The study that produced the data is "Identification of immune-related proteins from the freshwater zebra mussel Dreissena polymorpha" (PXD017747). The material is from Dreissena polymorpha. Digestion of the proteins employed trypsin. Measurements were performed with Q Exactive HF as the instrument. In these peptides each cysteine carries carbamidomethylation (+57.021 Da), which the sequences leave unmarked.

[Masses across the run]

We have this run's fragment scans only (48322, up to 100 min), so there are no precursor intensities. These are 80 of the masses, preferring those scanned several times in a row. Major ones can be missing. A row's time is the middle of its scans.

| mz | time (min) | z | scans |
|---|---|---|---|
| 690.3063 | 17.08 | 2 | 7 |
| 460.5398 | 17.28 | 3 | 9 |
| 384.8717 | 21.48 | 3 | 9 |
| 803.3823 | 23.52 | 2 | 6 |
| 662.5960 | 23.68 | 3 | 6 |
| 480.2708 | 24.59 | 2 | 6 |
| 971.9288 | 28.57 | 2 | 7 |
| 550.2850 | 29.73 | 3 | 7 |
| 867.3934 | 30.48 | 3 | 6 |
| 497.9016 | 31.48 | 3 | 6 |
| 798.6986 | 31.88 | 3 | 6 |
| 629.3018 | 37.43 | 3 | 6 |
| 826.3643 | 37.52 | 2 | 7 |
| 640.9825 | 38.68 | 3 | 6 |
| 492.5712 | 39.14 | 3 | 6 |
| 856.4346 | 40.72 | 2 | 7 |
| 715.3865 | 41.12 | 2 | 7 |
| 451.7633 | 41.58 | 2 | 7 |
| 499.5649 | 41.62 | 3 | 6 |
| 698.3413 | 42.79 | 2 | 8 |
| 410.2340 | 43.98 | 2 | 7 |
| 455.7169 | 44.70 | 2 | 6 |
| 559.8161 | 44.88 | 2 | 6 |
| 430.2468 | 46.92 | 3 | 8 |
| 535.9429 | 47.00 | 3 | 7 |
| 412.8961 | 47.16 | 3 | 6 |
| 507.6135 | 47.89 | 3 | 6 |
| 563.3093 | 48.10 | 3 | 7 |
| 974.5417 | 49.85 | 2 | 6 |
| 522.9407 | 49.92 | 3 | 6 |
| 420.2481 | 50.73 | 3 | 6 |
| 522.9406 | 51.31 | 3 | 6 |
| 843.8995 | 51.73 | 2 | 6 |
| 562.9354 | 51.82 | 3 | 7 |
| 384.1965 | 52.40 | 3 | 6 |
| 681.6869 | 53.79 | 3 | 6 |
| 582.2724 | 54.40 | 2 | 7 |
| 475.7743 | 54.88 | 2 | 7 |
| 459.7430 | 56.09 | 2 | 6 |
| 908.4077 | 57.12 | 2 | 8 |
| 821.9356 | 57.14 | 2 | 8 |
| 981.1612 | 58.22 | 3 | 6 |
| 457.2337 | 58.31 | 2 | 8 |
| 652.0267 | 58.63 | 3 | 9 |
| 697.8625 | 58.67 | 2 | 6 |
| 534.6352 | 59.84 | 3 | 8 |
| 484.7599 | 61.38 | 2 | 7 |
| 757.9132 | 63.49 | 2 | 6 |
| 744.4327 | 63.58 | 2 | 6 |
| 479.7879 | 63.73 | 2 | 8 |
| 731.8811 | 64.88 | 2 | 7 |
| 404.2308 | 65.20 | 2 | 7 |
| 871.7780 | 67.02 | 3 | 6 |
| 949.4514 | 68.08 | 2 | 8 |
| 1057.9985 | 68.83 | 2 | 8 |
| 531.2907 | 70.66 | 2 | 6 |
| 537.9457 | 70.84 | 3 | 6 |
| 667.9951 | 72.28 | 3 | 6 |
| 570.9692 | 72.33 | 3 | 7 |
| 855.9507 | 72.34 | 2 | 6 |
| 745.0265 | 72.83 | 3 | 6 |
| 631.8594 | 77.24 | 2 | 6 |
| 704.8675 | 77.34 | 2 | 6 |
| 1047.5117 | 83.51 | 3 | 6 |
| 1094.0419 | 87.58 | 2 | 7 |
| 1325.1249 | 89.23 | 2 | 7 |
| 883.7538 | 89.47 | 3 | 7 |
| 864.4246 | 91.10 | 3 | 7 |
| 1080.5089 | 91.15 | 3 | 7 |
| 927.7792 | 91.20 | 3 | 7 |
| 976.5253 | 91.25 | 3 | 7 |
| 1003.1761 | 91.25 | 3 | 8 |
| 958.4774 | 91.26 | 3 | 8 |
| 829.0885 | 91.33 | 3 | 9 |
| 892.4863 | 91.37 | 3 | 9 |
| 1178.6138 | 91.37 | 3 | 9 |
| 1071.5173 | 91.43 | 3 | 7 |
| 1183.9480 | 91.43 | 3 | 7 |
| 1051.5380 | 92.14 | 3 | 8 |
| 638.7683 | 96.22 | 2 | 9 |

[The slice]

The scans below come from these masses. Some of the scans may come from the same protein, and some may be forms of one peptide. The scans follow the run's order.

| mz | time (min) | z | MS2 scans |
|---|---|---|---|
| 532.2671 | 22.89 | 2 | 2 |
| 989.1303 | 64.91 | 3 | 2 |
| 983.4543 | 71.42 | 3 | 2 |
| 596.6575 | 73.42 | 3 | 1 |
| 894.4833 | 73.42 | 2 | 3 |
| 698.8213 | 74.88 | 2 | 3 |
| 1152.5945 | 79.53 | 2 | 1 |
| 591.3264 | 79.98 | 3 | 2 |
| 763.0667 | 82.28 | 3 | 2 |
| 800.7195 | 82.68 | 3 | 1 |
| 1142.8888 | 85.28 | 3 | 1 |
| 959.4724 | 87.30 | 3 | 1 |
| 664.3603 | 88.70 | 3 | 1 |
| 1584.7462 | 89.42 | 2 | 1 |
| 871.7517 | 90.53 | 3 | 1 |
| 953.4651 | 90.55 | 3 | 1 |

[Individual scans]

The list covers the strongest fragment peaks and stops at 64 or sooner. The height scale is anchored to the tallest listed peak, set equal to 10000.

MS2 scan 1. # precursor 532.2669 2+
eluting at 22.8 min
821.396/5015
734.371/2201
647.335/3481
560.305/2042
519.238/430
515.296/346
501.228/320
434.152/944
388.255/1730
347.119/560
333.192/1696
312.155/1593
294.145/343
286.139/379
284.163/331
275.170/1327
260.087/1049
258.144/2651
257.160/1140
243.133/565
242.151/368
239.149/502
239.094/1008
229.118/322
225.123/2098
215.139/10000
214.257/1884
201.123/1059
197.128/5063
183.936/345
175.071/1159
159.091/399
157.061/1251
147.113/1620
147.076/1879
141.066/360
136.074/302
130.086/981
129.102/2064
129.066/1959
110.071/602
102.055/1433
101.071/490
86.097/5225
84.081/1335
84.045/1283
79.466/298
Interpretation: ELSSSGDIQK (0.99)
Protein: Uncharacterized protein (DPMN_108189, A0A9D4QKP6)
Marked peaks: 84.045 imm. E-H2O, 84.081 imm. K-NH3, 86.097 imm. L/I, 101.071 imm. Q, 102.055 a1, 129.102 y1-H2O, 130.086 y1-NH3, 147.076 SS-CO internal, 147.113 y1, 157.061 SS-H2O internal, 175.071 SS internal, 201.123 LS internal, 215.139 a2, 225.123 b2-H2O, 229.118 DI internal, 242.151 IQ internal, 243.133 b2, 257.160 y2-H2O, 258.144 y2-NH3, 260.087 SGD internal, 275.170 y2, 286.139 GDI internal, 312.155 b3-H2O, 347.119 SSGD internal, 388.255 y3, 560.305 y5, 647.335 y6, 734.371 y7, 821.396 y8

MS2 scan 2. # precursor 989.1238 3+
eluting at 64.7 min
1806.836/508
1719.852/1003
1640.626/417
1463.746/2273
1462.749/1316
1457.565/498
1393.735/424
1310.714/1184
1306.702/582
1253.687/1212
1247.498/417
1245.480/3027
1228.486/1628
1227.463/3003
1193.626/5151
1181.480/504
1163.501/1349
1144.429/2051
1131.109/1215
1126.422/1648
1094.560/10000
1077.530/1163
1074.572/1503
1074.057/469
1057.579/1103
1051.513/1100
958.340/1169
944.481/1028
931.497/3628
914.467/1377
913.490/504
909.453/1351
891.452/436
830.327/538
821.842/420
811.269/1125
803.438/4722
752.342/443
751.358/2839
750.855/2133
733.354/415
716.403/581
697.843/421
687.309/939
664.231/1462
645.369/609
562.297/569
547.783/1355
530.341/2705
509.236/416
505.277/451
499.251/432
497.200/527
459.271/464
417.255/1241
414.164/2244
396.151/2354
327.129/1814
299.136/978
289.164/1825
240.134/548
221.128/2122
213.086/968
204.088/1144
Interpretation: QDGGGEHMFSVTPDNSLVYQSADLKGGR (0.90)
Protein: Uncharacterized protein (DPMN_108189, A0A9D4QKP6)
Marked peaks: 213.086 PD internal, 289.164 y3, 327.129 PDN internal, 414.164 PDNS internal, 417.255 y4, 530.341 y5, 547.783 y10^2+, 645.369 y6, 664.231 b7-NH3, 716.403 y7, 803.438 y8, 830.327 b16^2+, 913.490 y9-H2O, 914.467 y9-NH3, 931.497 y9, 1077.530 y20^2+, 1094.560 y10, 1193.626 y11, 1228.486 b12-H2O, 1306.702 y12, 1393.735 y13, 1719.852 y16

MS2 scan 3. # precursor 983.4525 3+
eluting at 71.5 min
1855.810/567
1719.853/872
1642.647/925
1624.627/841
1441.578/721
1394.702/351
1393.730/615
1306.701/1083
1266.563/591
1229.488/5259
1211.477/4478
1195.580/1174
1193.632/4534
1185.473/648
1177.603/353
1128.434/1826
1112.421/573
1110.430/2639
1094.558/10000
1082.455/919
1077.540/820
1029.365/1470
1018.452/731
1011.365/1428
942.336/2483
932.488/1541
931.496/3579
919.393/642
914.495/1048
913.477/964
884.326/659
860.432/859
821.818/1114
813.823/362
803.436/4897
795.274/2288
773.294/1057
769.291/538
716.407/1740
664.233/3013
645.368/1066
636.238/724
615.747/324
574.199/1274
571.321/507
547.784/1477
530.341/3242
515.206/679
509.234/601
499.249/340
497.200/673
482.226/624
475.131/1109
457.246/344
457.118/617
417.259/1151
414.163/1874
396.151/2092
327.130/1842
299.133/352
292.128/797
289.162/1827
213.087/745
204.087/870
Relative to scan 2, this peptide measures about 17.01 Da lighter. The peaks in common include scan 2's y9, y10, y10^2+, y11, y12, y13, y16 and y20^2+. Moved by the same mass, divided by the ion's charge: scan 2's b16^2+ to 821.818.
Interpretation: (pyro)-QDGGGEHMFSVTPDNSLVYQSADLKGGR (0.99)
Protein: Uncharacterized protein (DPMN_108189, A0A9D4QKP6)
Marked peaks: 213.087 PD internal, 289.162 y3, 292.128 YQ internal, 327.130 PDN internal, 414.163 PDNS internal, 417.259 y4, 457.246 y9-H2O^2+, 530.341 y5, 547.784 y10^2+, 636.238 a7, 645.368 y6, 664.233 b7, 716.407 y7, 769.291 b15-H2O^2+, 795.274 b8, 803.436 y8, 821.818 b16^2+, 860.432 y16^2+, 913.477 y9-H2O, 919.393 b18-NH3^2+, 931.496 y9, 942.336 b9, 1011.365 b10-H2O, 1029.365 b10, 1077.540 y20^2+, 1094.558 y10, 1110.430 b11-H2O, 1128.434 b11, 1193.632 y11, 1211.477 b12-H2O, 1229.488 b12, 1266.563 b24^2+, 1306.701 y12, 1393.730 y13, 1441.578 b14, 1624.627 b16-H2O, 1642.647 b16, 1719.853 y16

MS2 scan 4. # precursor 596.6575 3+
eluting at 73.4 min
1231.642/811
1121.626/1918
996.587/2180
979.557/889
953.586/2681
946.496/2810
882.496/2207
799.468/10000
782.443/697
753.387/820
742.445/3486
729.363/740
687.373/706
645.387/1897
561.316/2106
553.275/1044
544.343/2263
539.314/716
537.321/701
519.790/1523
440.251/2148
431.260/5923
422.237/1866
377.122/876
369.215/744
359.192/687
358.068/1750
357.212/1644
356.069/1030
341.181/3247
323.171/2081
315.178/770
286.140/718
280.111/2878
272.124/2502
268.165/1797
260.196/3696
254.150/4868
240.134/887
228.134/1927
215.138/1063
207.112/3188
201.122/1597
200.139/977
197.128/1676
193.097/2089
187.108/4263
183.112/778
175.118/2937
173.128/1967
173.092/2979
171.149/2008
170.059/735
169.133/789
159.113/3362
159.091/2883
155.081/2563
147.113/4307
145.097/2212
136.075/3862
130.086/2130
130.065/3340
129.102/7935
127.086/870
Interpretation: ATVSVVGDIM(ox)GPTLGNLK (0.99)
Protein: Uncharacterized protein (DPMN_108189, A0A9D4QKP6)
Marked peaks: 129.102 y1-H2O, 130.086 y1-NH3, 145.097 a2, 147.113 y1, 155.081 b2-H2O, 159.113 VS-CO internal, 173.092 b2, 173.128 TV-CO internal, 183.112 TV-H2O internal, 187.108 VS internal, 197.128 TL-H2O internal, 200.139 NL-CO internal, 201.122 TV internal, 215.138 TL internal, 228.134 NL internal, 254.150 b3-H2O, 260.196 y2, 272.124 VGD internal, 286.140 GDI internal, 341.181 b4-H2O, 357.212 y3-NH3, 359.192 b4, 369.215 GPTL internal, 431.260 y4, 440.251 b5-H2O, 539.314 b6-H2O, 544.343 y5, 645.387 y6, 742.445 y7, 782.443 y8-NH3, 799.468 y8, 946.496 y9, 1231.642 y12

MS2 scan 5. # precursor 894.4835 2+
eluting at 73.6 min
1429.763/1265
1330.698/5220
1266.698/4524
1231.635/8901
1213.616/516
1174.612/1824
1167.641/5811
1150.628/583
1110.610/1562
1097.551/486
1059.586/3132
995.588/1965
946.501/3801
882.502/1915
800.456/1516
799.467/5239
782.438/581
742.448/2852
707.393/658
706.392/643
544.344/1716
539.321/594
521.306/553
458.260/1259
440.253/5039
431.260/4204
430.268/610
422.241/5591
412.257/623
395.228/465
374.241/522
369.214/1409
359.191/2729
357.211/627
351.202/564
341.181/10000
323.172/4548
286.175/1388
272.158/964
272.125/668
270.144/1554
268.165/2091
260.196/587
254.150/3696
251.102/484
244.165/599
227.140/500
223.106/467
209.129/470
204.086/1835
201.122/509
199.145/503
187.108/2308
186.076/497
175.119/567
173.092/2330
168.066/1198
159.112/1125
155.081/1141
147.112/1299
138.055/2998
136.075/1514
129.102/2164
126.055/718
The same neutral mass as scan 4, at another charge and at about the same time. Recurring here: that scan's y1, y2, y4, y5, y7, y8, y9 and y12.
Interpretation: ATVSVVGDIM(ox)GPTLGNLK (0.99)
Protein: Uncharacterized protein (DPMN_108189, A0A9D4QKP6)
Marked peaks: 129.102 y1-H2O, 147.112 y1, 155.081 b2-H2O, 159.112 VS-CO internal, 173.092 b2, 187.108 VS internal, 199.145 VV internal, 201.122 TV internal, 244.165 a3, 254.150 b3-H2O, 260.196 y2, 268.165 VSV-H2O internal, 272.125 VGD internal, 272.158 b3, 286.175 VSV internal, 341.181 b4-H2O, 357.211 y3-NH3, 359.191 b4, 369.214 GPTL internal, 374.241 y3, 430.268 a5, 431.260 y4, 440.253 b5-H2O, 458.260 b5, 539.321 b6-H2O, 544.344 y5, 706.392 y14-H2O^2+, 742.448 y7, 782.438 y8-NH3, 799.467 y8, 882.502 y9-CH4SO, 946.501 y9, 995.588 y10-CH4SO, 1059.586 y10, 1110.610 y11-CH4SO, 1167.641 y12-CH4SO, 1174.612 y11, 1213.616 y12-H2O, 1231.635 y12, 1266.698 y13-CH4SO, 1330.698 y13, 1429.763 y14

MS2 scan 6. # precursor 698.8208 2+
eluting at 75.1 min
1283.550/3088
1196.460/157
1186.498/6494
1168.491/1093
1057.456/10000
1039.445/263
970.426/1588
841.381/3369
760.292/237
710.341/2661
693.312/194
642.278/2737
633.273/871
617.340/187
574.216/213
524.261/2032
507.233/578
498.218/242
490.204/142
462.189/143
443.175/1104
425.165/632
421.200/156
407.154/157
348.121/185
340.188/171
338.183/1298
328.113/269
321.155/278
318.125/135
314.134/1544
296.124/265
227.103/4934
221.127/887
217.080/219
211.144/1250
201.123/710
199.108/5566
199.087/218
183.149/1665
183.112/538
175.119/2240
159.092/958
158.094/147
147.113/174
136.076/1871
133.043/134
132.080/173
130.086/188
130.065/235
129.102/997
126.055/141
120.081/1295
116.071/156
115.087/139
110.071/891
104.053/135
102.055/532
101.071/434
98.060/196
Interpretation: IPESEMWWYR (0.99)
Protein: Uncharacterized protein (DPMN_108189, A0A9D4QKP6)
Marked peaks: 102.055 imm. E, 104.053 imm. M, 136.076 imm. Y, 158.094 y1-NH3, 159.092 imm. W, 175.119 y1, 183.149 a2, 199.108 PE-CO internal, 211.144 b2, 217.080 ES internal, 227.103 PE internal, 296.124 PES-H2O internal, 314.134 PES internal, 318.125 MW internal, 321.155 y2-NH3, 338.183 y2, 340.188 b3, 348.121 SEM internal, 443.175 PESE internal, 507.233 y3-NH3, 524.261 y3, 574.216 PESEM internal, 633.273 y9-H2O^2+, 642.278 y9^2+, 693.312 y4-NH3, 710.341 y4, 760.292 PESEMW internal, 841.381 y5, 970.426 y6, 1039.445 y7-H2O, 1057.456 y7, 1168.491 y8-H2O, 1186.498 y8, 1283.550 y9

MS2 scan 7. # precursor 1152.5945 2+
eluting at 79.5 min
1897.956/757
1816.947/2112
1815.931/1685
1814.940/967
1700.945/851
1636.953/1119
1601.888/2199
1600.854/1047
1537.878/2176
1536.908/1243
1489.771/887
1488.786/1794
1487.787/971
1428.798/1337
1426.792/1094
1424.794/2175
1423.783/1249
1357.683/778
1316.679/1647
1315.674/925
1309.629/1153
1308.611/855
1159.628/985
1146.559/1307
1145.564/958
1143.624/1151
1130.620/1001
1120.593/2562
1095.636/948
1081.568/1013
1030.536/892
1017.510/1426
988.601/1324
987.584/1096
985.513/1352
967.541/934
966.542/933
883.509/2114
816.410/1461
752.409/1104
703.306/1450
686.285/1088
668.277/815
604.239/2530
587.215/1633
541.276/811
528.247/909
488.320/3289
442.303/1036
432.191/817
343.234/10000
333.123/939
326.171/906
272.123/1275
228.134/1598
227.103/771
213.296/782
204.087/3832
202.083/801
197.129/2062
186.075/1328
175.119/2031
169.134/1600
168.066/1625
Interpretation: DGVSNMVISEIKM(ox)PTGWVPVK selected as M+1 (0.90)
Protein: Uncharacterized protein (DPMN_108189, A0A9D4QKP6)
Marked peaks: 272.123 b3, 333.123 SNM internal, 343.234 y3, 432.191 VSNM internal, 442.303 y4, 541.276 PTGWV internal, 587.215 b6-NH3, 604.239 b6, 686.285 b7-NH3, 703.306 b7, 883.509 y8, 966.542 y9-CH4SO, 967.541 y9-CH4SO M+1, 1030.536 y9, 1145.564 b11, 1146.559 b11 M+1, 1423.783 y13-CH4SO, 1424.794 y13-CH4SO M+1, 1487.787 y13, 1488.786 y13 M+1, 1600.854 y14

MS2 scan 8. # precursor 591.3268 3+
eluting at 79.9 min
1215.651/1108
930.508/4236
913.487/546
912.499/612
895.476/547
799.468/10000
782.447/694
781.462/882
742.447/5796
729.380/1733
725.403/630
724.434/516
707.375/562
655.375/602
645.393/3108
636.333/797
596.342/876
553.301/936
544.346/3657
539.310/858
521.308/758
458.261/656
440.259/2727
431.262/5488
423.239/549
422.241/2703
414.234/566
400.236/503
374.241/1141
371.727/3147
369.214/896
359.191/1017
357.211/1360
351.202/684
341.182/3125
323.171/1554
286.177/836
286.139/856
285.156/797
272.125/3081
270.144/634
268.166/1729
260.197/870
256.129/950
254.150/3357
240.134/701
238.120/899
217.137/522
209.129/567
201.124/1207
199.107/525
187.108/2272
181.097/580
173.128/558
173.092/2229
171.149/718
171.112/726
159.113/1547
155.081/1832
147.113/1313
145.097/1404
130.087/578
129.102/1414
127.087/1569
Compared with scan 4, this peptide measures about 15.99 Da lighter. Shared peaks include scan 4's b4, y1, y2, y4, y5, y6, y7 and y8. Moved by the same mass: that scan's y9 to 930.508, y12 to 1215.651.
Interpretation: ATVSVVGDIMGPTLGNLK (0.99)
Protein: Uncharacterized protein (DPMN_108189, A0A9D4QKP6)
Marked peaks: 129.102 y1-H2O, 130.087 y1-NH3, 145.097 a2, 147.113 y1, 155.081 b2-H2O, 159.113 VS-CO internal, 171.112 LG internal, 173.092 b2, 173.128 TV-CO internal, 181.097 PT-H2O internal, 187.108 VS internal, 199.107 PT internal, 201.124 TV internal, 238.120 GPT-H2O internal, 254.150 b3-H2O, 256.129 GPT internal, 260.197 y2, 268.166 VSV-H2O internal, 272.125 VGD internal, 285.156 LGN internal, 286.139 GDI internal, 286.177 VSV internal, 341.182 b4-H2O, 357.211 y3-NH3, 359.191 b4, 369.214 GPTL internal, 371.727 y7^2+, 374.241 y3, 400.236 y8^2+, 414.234 y4-NH3, 431.262 y4, 458.261 b5, 544.346 y5, 596.342 b7-H2O, 645.393 y6, 724.434 y7-H2O, 729.380 b8, 742.447 y7, 781.462 y8-H2O, 782.447 y8-NH3, 799.468 y8, 912.499 y9-H2O, 913.487 y9-NH3, 930.508 y9, 1215.651 y12

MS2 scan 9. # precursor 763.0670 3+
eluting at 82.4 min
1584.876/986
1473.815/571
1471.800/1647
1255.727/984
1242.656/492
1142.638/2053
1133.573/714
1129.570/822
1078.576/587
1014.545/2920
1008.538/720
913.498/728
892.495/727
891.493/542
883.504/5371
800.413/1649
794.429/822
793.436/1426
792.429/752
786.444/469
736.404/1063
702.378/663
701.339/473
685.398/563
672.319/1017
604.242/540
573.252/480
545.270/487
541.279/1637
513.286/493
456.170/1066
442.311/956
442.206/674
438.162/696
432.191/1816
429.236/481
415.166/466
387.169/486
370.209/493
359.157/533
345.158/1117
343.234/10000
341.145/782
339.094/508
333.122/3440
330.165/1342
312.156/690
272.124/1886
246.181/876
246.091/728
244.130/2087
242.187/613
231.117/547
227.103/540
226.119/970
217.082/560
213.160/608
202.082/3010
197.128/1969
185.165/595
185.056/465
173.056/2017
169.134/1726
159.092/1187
Interpretation: DGVSNMVISEIKMPTGWVPVK (0.99)
Protein: Uncharacterized protein (DPMN_108189, A0A9D4QKP6)
Marked peaks: 159.092 imm. W, 169.134 VP-CO internal, 173.056 b2, 185.165 VI-CO internal, 197.128 VP internal, 202.082 SN internal, 213.160 VI internal, 217.082 SE internal, 231.117 MV internal, 242.187 IK internal, 244.130 a3, 246.091 NM internal, 246.181 y2, 272.124 b3, 312.156 ISE-H2O internal, 330.165 ISE internal, 333.122 SNM internal, 341.145 b4-H2O, 343.234 y3, 345.158 NMV internal, 359.157 b4, 387.169 MPTG internal, 429.236 VISE internal, 432.191 VSNM internal, 442.206 PTGW internal, 456.170 b5-NH3, 541.279 PTGWV internal, 604.242 b6, 685.398 y6, 736.404 y13^2+, 786.444 y7, 883.504 y8, 1008.538 y18^2+, 1014.545 y9, 1142.638 y10, 1255.727 y11, 1471.800 y13, 1584.876 y14

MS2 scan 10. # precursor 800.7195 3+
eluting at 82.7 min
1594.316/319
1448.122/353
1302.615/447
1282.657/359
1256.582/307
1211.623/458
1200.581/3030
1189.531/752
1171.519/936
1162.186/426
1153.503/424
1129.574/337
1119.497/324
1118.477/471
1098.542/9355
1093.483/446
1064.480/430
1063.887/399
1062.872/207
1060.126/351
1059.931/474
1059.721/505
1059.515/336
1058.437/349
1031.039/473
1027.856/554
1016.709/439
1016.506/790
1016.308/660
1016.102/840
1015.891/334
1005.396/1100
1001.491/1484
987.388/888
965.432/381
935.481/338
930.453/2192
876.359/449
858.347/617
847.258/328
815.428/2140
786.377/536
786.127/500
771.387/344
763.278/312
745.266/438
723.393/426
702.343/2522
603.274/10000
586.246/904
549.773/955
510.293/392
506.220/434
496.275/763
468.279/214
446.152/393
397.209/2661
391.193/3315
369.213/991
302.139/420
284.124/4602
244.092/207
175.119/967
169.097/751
Interpretation: GGESDSETIELALPADLVPDSER (0.99)
Protein: Uncharacterized protein (DPMN_108189, A0A9D4QKP6)
Marked peaks: 169.097 PA internal, 175.119 y1, 244.092 b3, 284.124 PAD internal, 302.139 y5^2+, 391.193 y3, 397.209 LPAD internal, 446.152 b5, 496.275 PADLV internal, 506.220 y4, 549.773 y10^2+, 586.246 y5-NH3, 603.274 y5, 702.343 y6, 745.266 b8-H2O, 763.278 b8, 815.428 y7, 858.347 b9-H2O, 876.359 b9, 930.453 y8, 987.388 b10-H2O, 1001.491 y9, 1005.396 b10, 1098.542 y10, 1118.477 b11, 1171.519 b12-H2O, 1189.531 b12, 1200.581 precursor^2+, 1211.623 y11, 1282.657 y12, 1302.615 b13

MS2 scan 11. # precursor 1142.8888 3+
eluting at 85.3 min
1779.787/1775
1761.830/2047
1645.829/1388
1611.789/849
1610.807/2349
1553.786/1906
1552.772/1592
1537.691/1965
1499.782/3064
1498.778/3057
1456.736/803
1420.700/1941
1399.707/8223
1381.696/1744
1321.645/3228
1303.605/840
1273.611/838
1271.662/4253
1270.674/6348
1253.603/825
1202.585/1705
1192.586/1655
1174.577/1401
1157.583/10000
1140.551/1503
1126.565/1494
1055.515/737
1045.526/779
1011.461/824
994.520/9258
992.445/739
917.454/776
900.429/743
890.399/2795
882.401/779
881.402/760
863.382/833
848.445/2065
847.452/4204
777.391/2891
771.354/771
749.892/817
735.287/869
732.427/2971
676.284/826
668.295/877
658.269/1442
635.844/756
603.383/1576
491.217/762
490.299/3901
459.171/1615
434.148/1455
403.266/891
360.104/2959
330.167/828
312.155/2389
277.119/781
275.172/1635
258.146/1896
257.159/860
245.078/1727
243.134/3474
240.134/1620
Interpretation: ELSSSGDIQKFEVDEDFVELYFDELSKQK selected as M+2 (0.99)
Protein: Uncharacterized protein (DPMN_108189, A0A9D4QKP6)
Marked peaks: 243.134 b2, 245.078 DE internal, 257.159 y2-H2O, 258.146 y2-NH3, 275.172 y2, 277.119 FE internal, 312.155 b3-H2O, 330.167 b3, 360.104 DED internal, 403.266 y3, 459.171 VDED internal, 490.299 y4, 491.217 FEVD internal, 603.383 y5, 635.844 y10^2+, 658.269 b7-H2O, 676.284 b7, 732.427 y6, 749.892 y12^2+, 771.354 b8-H2O, 847.452 y7, 881.402 b16-H2O^2+, 890.399 b16^2+, 994.520 y8, 1045.526 b10, 1140.551 y9-NH3, 1157.583 y9, 1174.577 b11-H2O, 1192.586 b11, 1270.674 y10, 1303.605 b12-H2O, 1321.645 b12, 1381.696 y11-H2O, 1399.707 y11, 1420.700 b13, 1498.778 y12, 1499.782 y12 M+1, 1645.829 y13, 1779.787 b16

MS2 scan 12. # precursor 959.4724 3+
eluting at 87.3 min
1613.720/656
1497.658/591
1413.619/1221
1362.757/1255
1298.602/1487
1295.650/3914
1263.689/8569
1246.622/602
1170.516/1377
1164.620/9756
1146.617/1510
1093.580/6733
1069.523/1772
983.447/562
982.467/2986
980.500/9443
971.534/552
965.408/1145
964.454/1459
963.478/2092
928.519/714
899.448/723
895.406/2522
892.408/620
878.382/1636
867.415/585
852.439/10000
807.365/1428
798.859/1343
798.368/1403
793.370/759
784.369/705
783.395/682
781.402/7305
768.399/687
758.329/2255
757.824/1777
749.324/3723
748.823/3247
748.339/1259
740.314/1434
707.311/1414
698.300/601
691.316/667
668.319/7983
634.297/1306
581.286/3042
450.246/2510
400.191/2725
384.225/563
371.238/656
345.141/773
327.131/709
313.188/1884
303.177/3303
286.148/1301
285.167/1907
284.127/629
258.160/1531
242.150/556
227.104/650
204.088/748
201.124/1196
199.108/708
Interpretation: QRN(deam)SFGGFSSTQDTVVALQALSMFGAR (0.90)
Protein: Uncharacterized protein (DPMN_108189, A0A9D4QKP6)
Marked peaks: 201.124 TV internal, 242.150 LQ internal, 285.167 b2, 286.148 y3-NH3, 303.177 y3, 313.188 ALQ internal, 327.131 TQD-H2O internal, 345.141 TQD internal, 384.225 ALQA internal, 400.191 b3, 450.246 y4, 581.286 y5, 634.297 b5, 668.319 y6, 691.316 b6, 698.300 b13-H2O^2+, 707.311 b13^2+, 748.339 b7, 748.823 b14-H2O^2+, 749.324 b14-NH3^2+, 757.824 b14^2+, 758.329 b14^2+ M+1, 781.402 y7, 807.365 b15^2+, 852.439 y8, 867.415 a8, 878.382 b8-NH3, 892.408 b17^2+, 895.406 b8, 963.478 y9-NH3, 965.408 b9-NH3, 980.500 y9, 1093.580 y10, 1146.617 y11-H2O, 1164.620 y11, 1170.516 b11, 1263.689 y12, 1362.757 y13, 1613.720 b15

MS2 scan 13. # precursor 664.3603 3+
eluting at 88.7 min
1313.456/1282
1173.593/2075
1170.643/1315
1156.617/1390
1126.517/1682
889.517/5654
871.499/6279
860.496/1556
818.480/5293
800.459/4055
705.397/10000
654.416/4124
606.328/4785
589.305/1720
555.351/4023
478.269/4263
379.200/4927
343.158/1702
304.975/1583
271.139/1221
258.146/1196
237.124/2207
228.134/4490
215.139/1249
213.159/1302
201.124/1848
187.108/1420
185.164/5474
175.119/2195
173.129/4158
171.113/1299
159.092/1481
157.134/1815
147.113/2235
Interpretation: KVDVLVSGSGCALVQVTMK (0.99)
Protein: Uncharacterized protein (DPMN_108189, A0A9D4QKP6)
Marked peaks: 147.113 y1, 173.129 VT-CO internal, 185.164 VL-CO internal, 187.108 VS internal, 201.124 VT internal, 213.159 VL internal, 228.134 VQ internal, 379.200 y3, 478.269 y4, 555.351 b5, 589.305 y5-NH3, 606.328 y5, 654.416 b6, 705.397 y6, 818.480 y7, 871.499 y8-H2O, 889.517 y8, 1173.593 b12

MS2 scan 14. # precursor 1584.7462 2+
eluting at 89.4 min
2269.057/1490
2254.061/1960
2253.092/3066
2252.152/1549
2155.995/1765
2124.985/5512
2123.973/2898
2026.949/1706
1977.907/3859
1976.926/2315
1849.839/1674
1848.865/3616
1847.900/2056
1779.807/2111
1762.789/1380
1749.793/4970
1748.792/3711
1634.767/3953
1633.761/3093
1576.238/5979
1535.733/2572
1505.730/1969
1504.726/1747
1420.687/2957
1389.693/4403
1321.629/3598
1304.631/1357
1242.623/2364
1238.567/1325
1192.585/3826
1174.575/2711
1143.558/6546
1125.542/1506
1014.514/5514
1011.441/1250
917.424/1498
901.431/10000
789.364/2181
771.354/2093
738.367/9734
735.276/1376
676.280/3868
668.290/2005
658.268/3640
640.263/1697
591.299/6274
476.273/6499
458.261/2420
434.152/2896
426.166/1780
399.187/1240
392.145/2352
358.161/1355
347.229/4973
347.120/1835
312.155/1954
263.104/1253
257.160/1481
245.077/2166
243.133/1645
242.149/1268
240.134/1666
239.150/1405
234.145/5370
Interpretation: ELSSSGDIQKFEVDEDFVELYFDELSK (0.99)
Protein: Uncharacterized protein (DPMN_108189, A0A9D4QKP6)
Marked peaks: 234.145 y2, 242.149 IQ internal, 243.133 b2, 245.077 DE internal, 257.160 QK internal, 263.104 DF internal, 312.155 b3-H2O, 347.120 SSGD internal, 347.229 y3, 358.161 DEL internal, 392.145 EDF internal, 399.187 b4-H2O, 426.166 YFD internal, 458.261 y4-H2O, 476.273 y4, 591.299 y5, 658.268 b7-H2O, 676.280 b7, 738.367 y6, 771.354 b8-H2O, 789.364 b8, 901.431 y7, 917.424 b9, 1014.514 y8, 1125.542 y9-H2O, 1143.558 y9, 1174.575 b11-H2O, 1192.585 b11, 1242.623 y10, 1304.631 y21^2+, 1321.629 b12, 1389.693 y11, 1420.687 b13, 1504.726 y12, 1505.730 y12 M+1, 1535.733 b14, 1576.238 precursor-NH3^2+, 1633.761 y13, 1634.767 y13 M+1, 1748.792 y14, 1749.793 y14 M+1, 1779.807 b16, 2123.973 y17, 2124.985 y17 M+1

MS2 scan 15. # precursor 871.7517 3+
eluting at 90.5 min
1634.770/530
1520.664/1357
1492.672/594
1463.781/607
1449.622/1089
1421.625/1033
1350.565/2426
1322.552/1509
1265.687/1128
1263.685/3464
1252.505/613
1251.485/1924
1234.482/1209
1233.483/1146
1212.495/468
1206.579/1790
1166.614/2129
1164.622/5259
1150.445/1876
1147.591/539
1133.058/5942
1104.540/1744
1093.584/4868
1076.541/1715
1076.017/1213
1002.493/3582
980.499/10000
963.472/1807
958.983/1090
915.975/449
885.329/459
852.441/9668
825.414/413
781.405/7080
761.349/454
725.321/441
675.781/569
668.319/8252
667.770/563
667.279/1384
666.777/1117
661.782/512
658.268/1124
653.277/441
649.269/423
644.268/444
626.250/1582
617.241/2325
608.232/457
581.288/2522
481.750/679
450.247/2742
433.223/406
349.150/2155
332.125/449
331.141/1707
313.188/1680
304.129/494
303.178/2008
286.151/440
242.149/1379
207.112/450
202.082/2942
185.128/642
Compared with scan 12, the neutral mass is about 263.16 Da lighter. The peaks in common include scan 12's y5, y6, y7, y8, y9, y10, y11 and y12. Moved by the same mass: that scan's b15 to 1350.565 (b13 here).
Interpretation: NSFGGFSSTQDTVVALQALSMFGAR + a sodium ion in place of a proton (+21.982 Da) (site open) (0.90)
Protein: Uncharacterized protein (DPMN_108189, A0A9D4QKP6)
Marked peaks: 185.128 AL internal, 202.082 b2, 242.149 LQ internal, 286.151 y3-NH3, 303.178 y3, 313.188 ALQ internal, 331.141 b3-H2O, 332.125 b3-NH3, 349.150 b3, 433.223 y4-NH3, 450.247 y4, 481.750 y9-H2O^2+, 581.288 y5, 668.319 y6, 781.405 y7, 852.441 y8, 958.983 y18^2+, 963.472 y9-NH3, 980.499 y9, 1002.493 y19^2+, 1076.017 y20^2+, 1076.541 y10-NH3, 1093.584 y10, 1104.540 y21^2+, 1133.058 y22^2+, 1147.591 y11-NH3, 1150.445 b11, 1164.622 y11, 1206.579 y23^2+, 1233.483 b12-H2O, 1234.482 b12-NH3, 1251.485 b12, 1263.685 y12, 1350.565 b13, 1421.625 a14, 1449.622 b14, 1463.781 y14, 1492.672 a15, 1520.664 b15

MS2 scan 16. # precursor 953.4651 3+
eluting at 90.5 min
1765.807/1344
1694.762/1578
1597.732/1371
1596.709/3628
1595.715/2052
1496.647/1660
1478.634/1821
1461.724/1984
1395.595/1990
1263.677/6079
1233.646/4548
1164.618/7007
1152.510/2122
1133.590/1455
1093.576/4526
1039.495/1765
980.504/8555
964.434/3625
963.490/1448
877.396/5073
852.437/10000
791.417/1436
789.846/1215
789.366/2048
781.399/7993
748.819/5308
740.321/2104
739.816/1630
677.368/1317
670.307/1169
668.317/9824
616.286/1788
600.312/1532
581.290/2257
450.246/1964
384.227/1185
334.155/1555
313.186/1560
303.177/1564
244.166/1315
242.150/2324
Against scan 12, this peptide measures about 18.02 Da lighter. Recurring here: that scan's y5, y6, y7, y8, y9, y10, y11 and y12. Moved by the same mass, divided by the ion's charge: scan 12's b5 to 616.286, b8 to 877.396, b11 to 1152.510, b14^2+ to 748.819, b15 to 1595.715.
Interpretation: (pyro)-QRNSFGGFSSTQDTVVALQALSMFGAR (0.99)
Protein: Uncharacterized protein (DPMN_108189, A0A9D4QKP6)
Marked peaks: 242.150 LQ internal, 303.177 y3, 313.186 ALQ internal, 384.227 ALQA internal, 450.246 y4, 581.290 y5, 616.286 b5, 668.317 y6, 739.816 b14-H2O^2+, 740.321 b14-NH3^2+, 748.819 b14^2+, 781.399 y7, 789.366 b15-H2O^2+, 789.846 b15-NH3^2+, 852.437 y8, 877.396 b8, 963.490 y9-NH3, 964.434 b9, 980.504 y9, 1039.495 b20^2+, 1093.576 y10, 1152.510 b11, 1164.618 y11, 1263.677 y12, 1395.595 b13, 1478.634 b14-H2O, 1496.647 b14, 1595.715 b15, 1596.709 b15 M+1, 1694.762 b16, 1765.807 b17

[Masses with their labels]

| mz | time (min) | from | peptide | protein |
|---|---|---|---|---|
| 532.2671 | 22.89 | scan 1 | ELSSSGDIQK | Uncharacterized protein (A0A9D4QKP6) |
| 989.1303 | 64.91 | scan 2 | QDGGGEHMFSVTPDNSLVYQSADLKGGR | Uncharacterized protein (A0A9D4QKP6) |
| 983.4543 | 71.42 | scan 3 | (pyro)-QDGGGEHMFSVTPDNSLVYQSADLKGGR | Uncharacterized protein (A0A9D4QKP6) |
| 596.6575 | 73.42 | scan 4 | ATVSVVGDIM(ox)GPTLGNLK | Uncharacterized protein (A0A9D4QKP6) |
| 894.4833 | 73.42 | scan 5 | ATVSVVGDIM(ox)GPTLGNLK | Uncharacterized protein (A0A9D4QKP6) |
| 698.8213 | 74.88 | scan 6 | IPESEMWWYR | Uncharacterized protein (A0A9D4QKP6) |
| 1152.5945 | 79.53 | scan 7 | DGVSNMVISEIKM(ox)PTGWVPVK selected as M+1 | Uncharacterized protein (A0A9D4QKP6) |
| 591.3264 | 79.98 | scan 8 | ATVSVVGDIMGPTLGNLK | Uncharacterized protein (A0A9D4QKP6) |
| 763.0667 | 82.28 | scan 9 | DGVSNMVISEIKMPTGWVPVK | Uncharacterized protein (A0A9D4QKP6) |
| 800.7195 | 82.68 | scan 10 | GGESDSETIELALPADLVPDSER | Uncharacterized protein (A0A9D4QKP6) |
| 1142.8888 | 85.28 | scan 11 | ELSSSGDIQKFEVDEDFVELYFDELSKQK selected as M+2 | Uncharacterized protein (A0A9D4QKP6) |
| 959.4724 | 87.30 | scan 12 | QRN(deam)SFGGFSSTQDTVVALQALSMFGAR | Uncharacterized protein (A0A9D4QKP6) |
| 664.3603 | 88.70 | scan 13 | KVDVLVSGSGCALVQVTMK | Uncharacterized protein (A0A9D4QKP6) |
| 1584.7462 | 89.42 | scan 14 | ELSSSGDIQKFEVDEDFVELYFDELSK | Uncharacterized protein (A0A9D4QKP6) |
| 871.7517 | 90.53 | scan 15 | NSFGGFSSTQDTVVALQALSMFGAR with a sodium ion in place of a proton (+21.982 Da); the site is not settled | Uncharacterized protein (A0A9D4QKP6) |
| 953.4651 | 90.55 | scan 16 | (pyro)-QRNSFGGFSSTQDTVVALQALSMFGAR | Uncharacterized protein (A0A9D4QKP6) |

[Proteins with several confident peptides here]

- Scans 1, 2, 3, 4, 5, 6, 7, 8, 9, 10, 11, 12, 13, 14, 15 and 16: 11 peptides of Uncharacterized protein (DPMN_108189, A0A9D4QKP6). These scans cover residues 292-332, 559-568, 604-630, 644-690, 733-753 and 758-786 of its 1010 residues.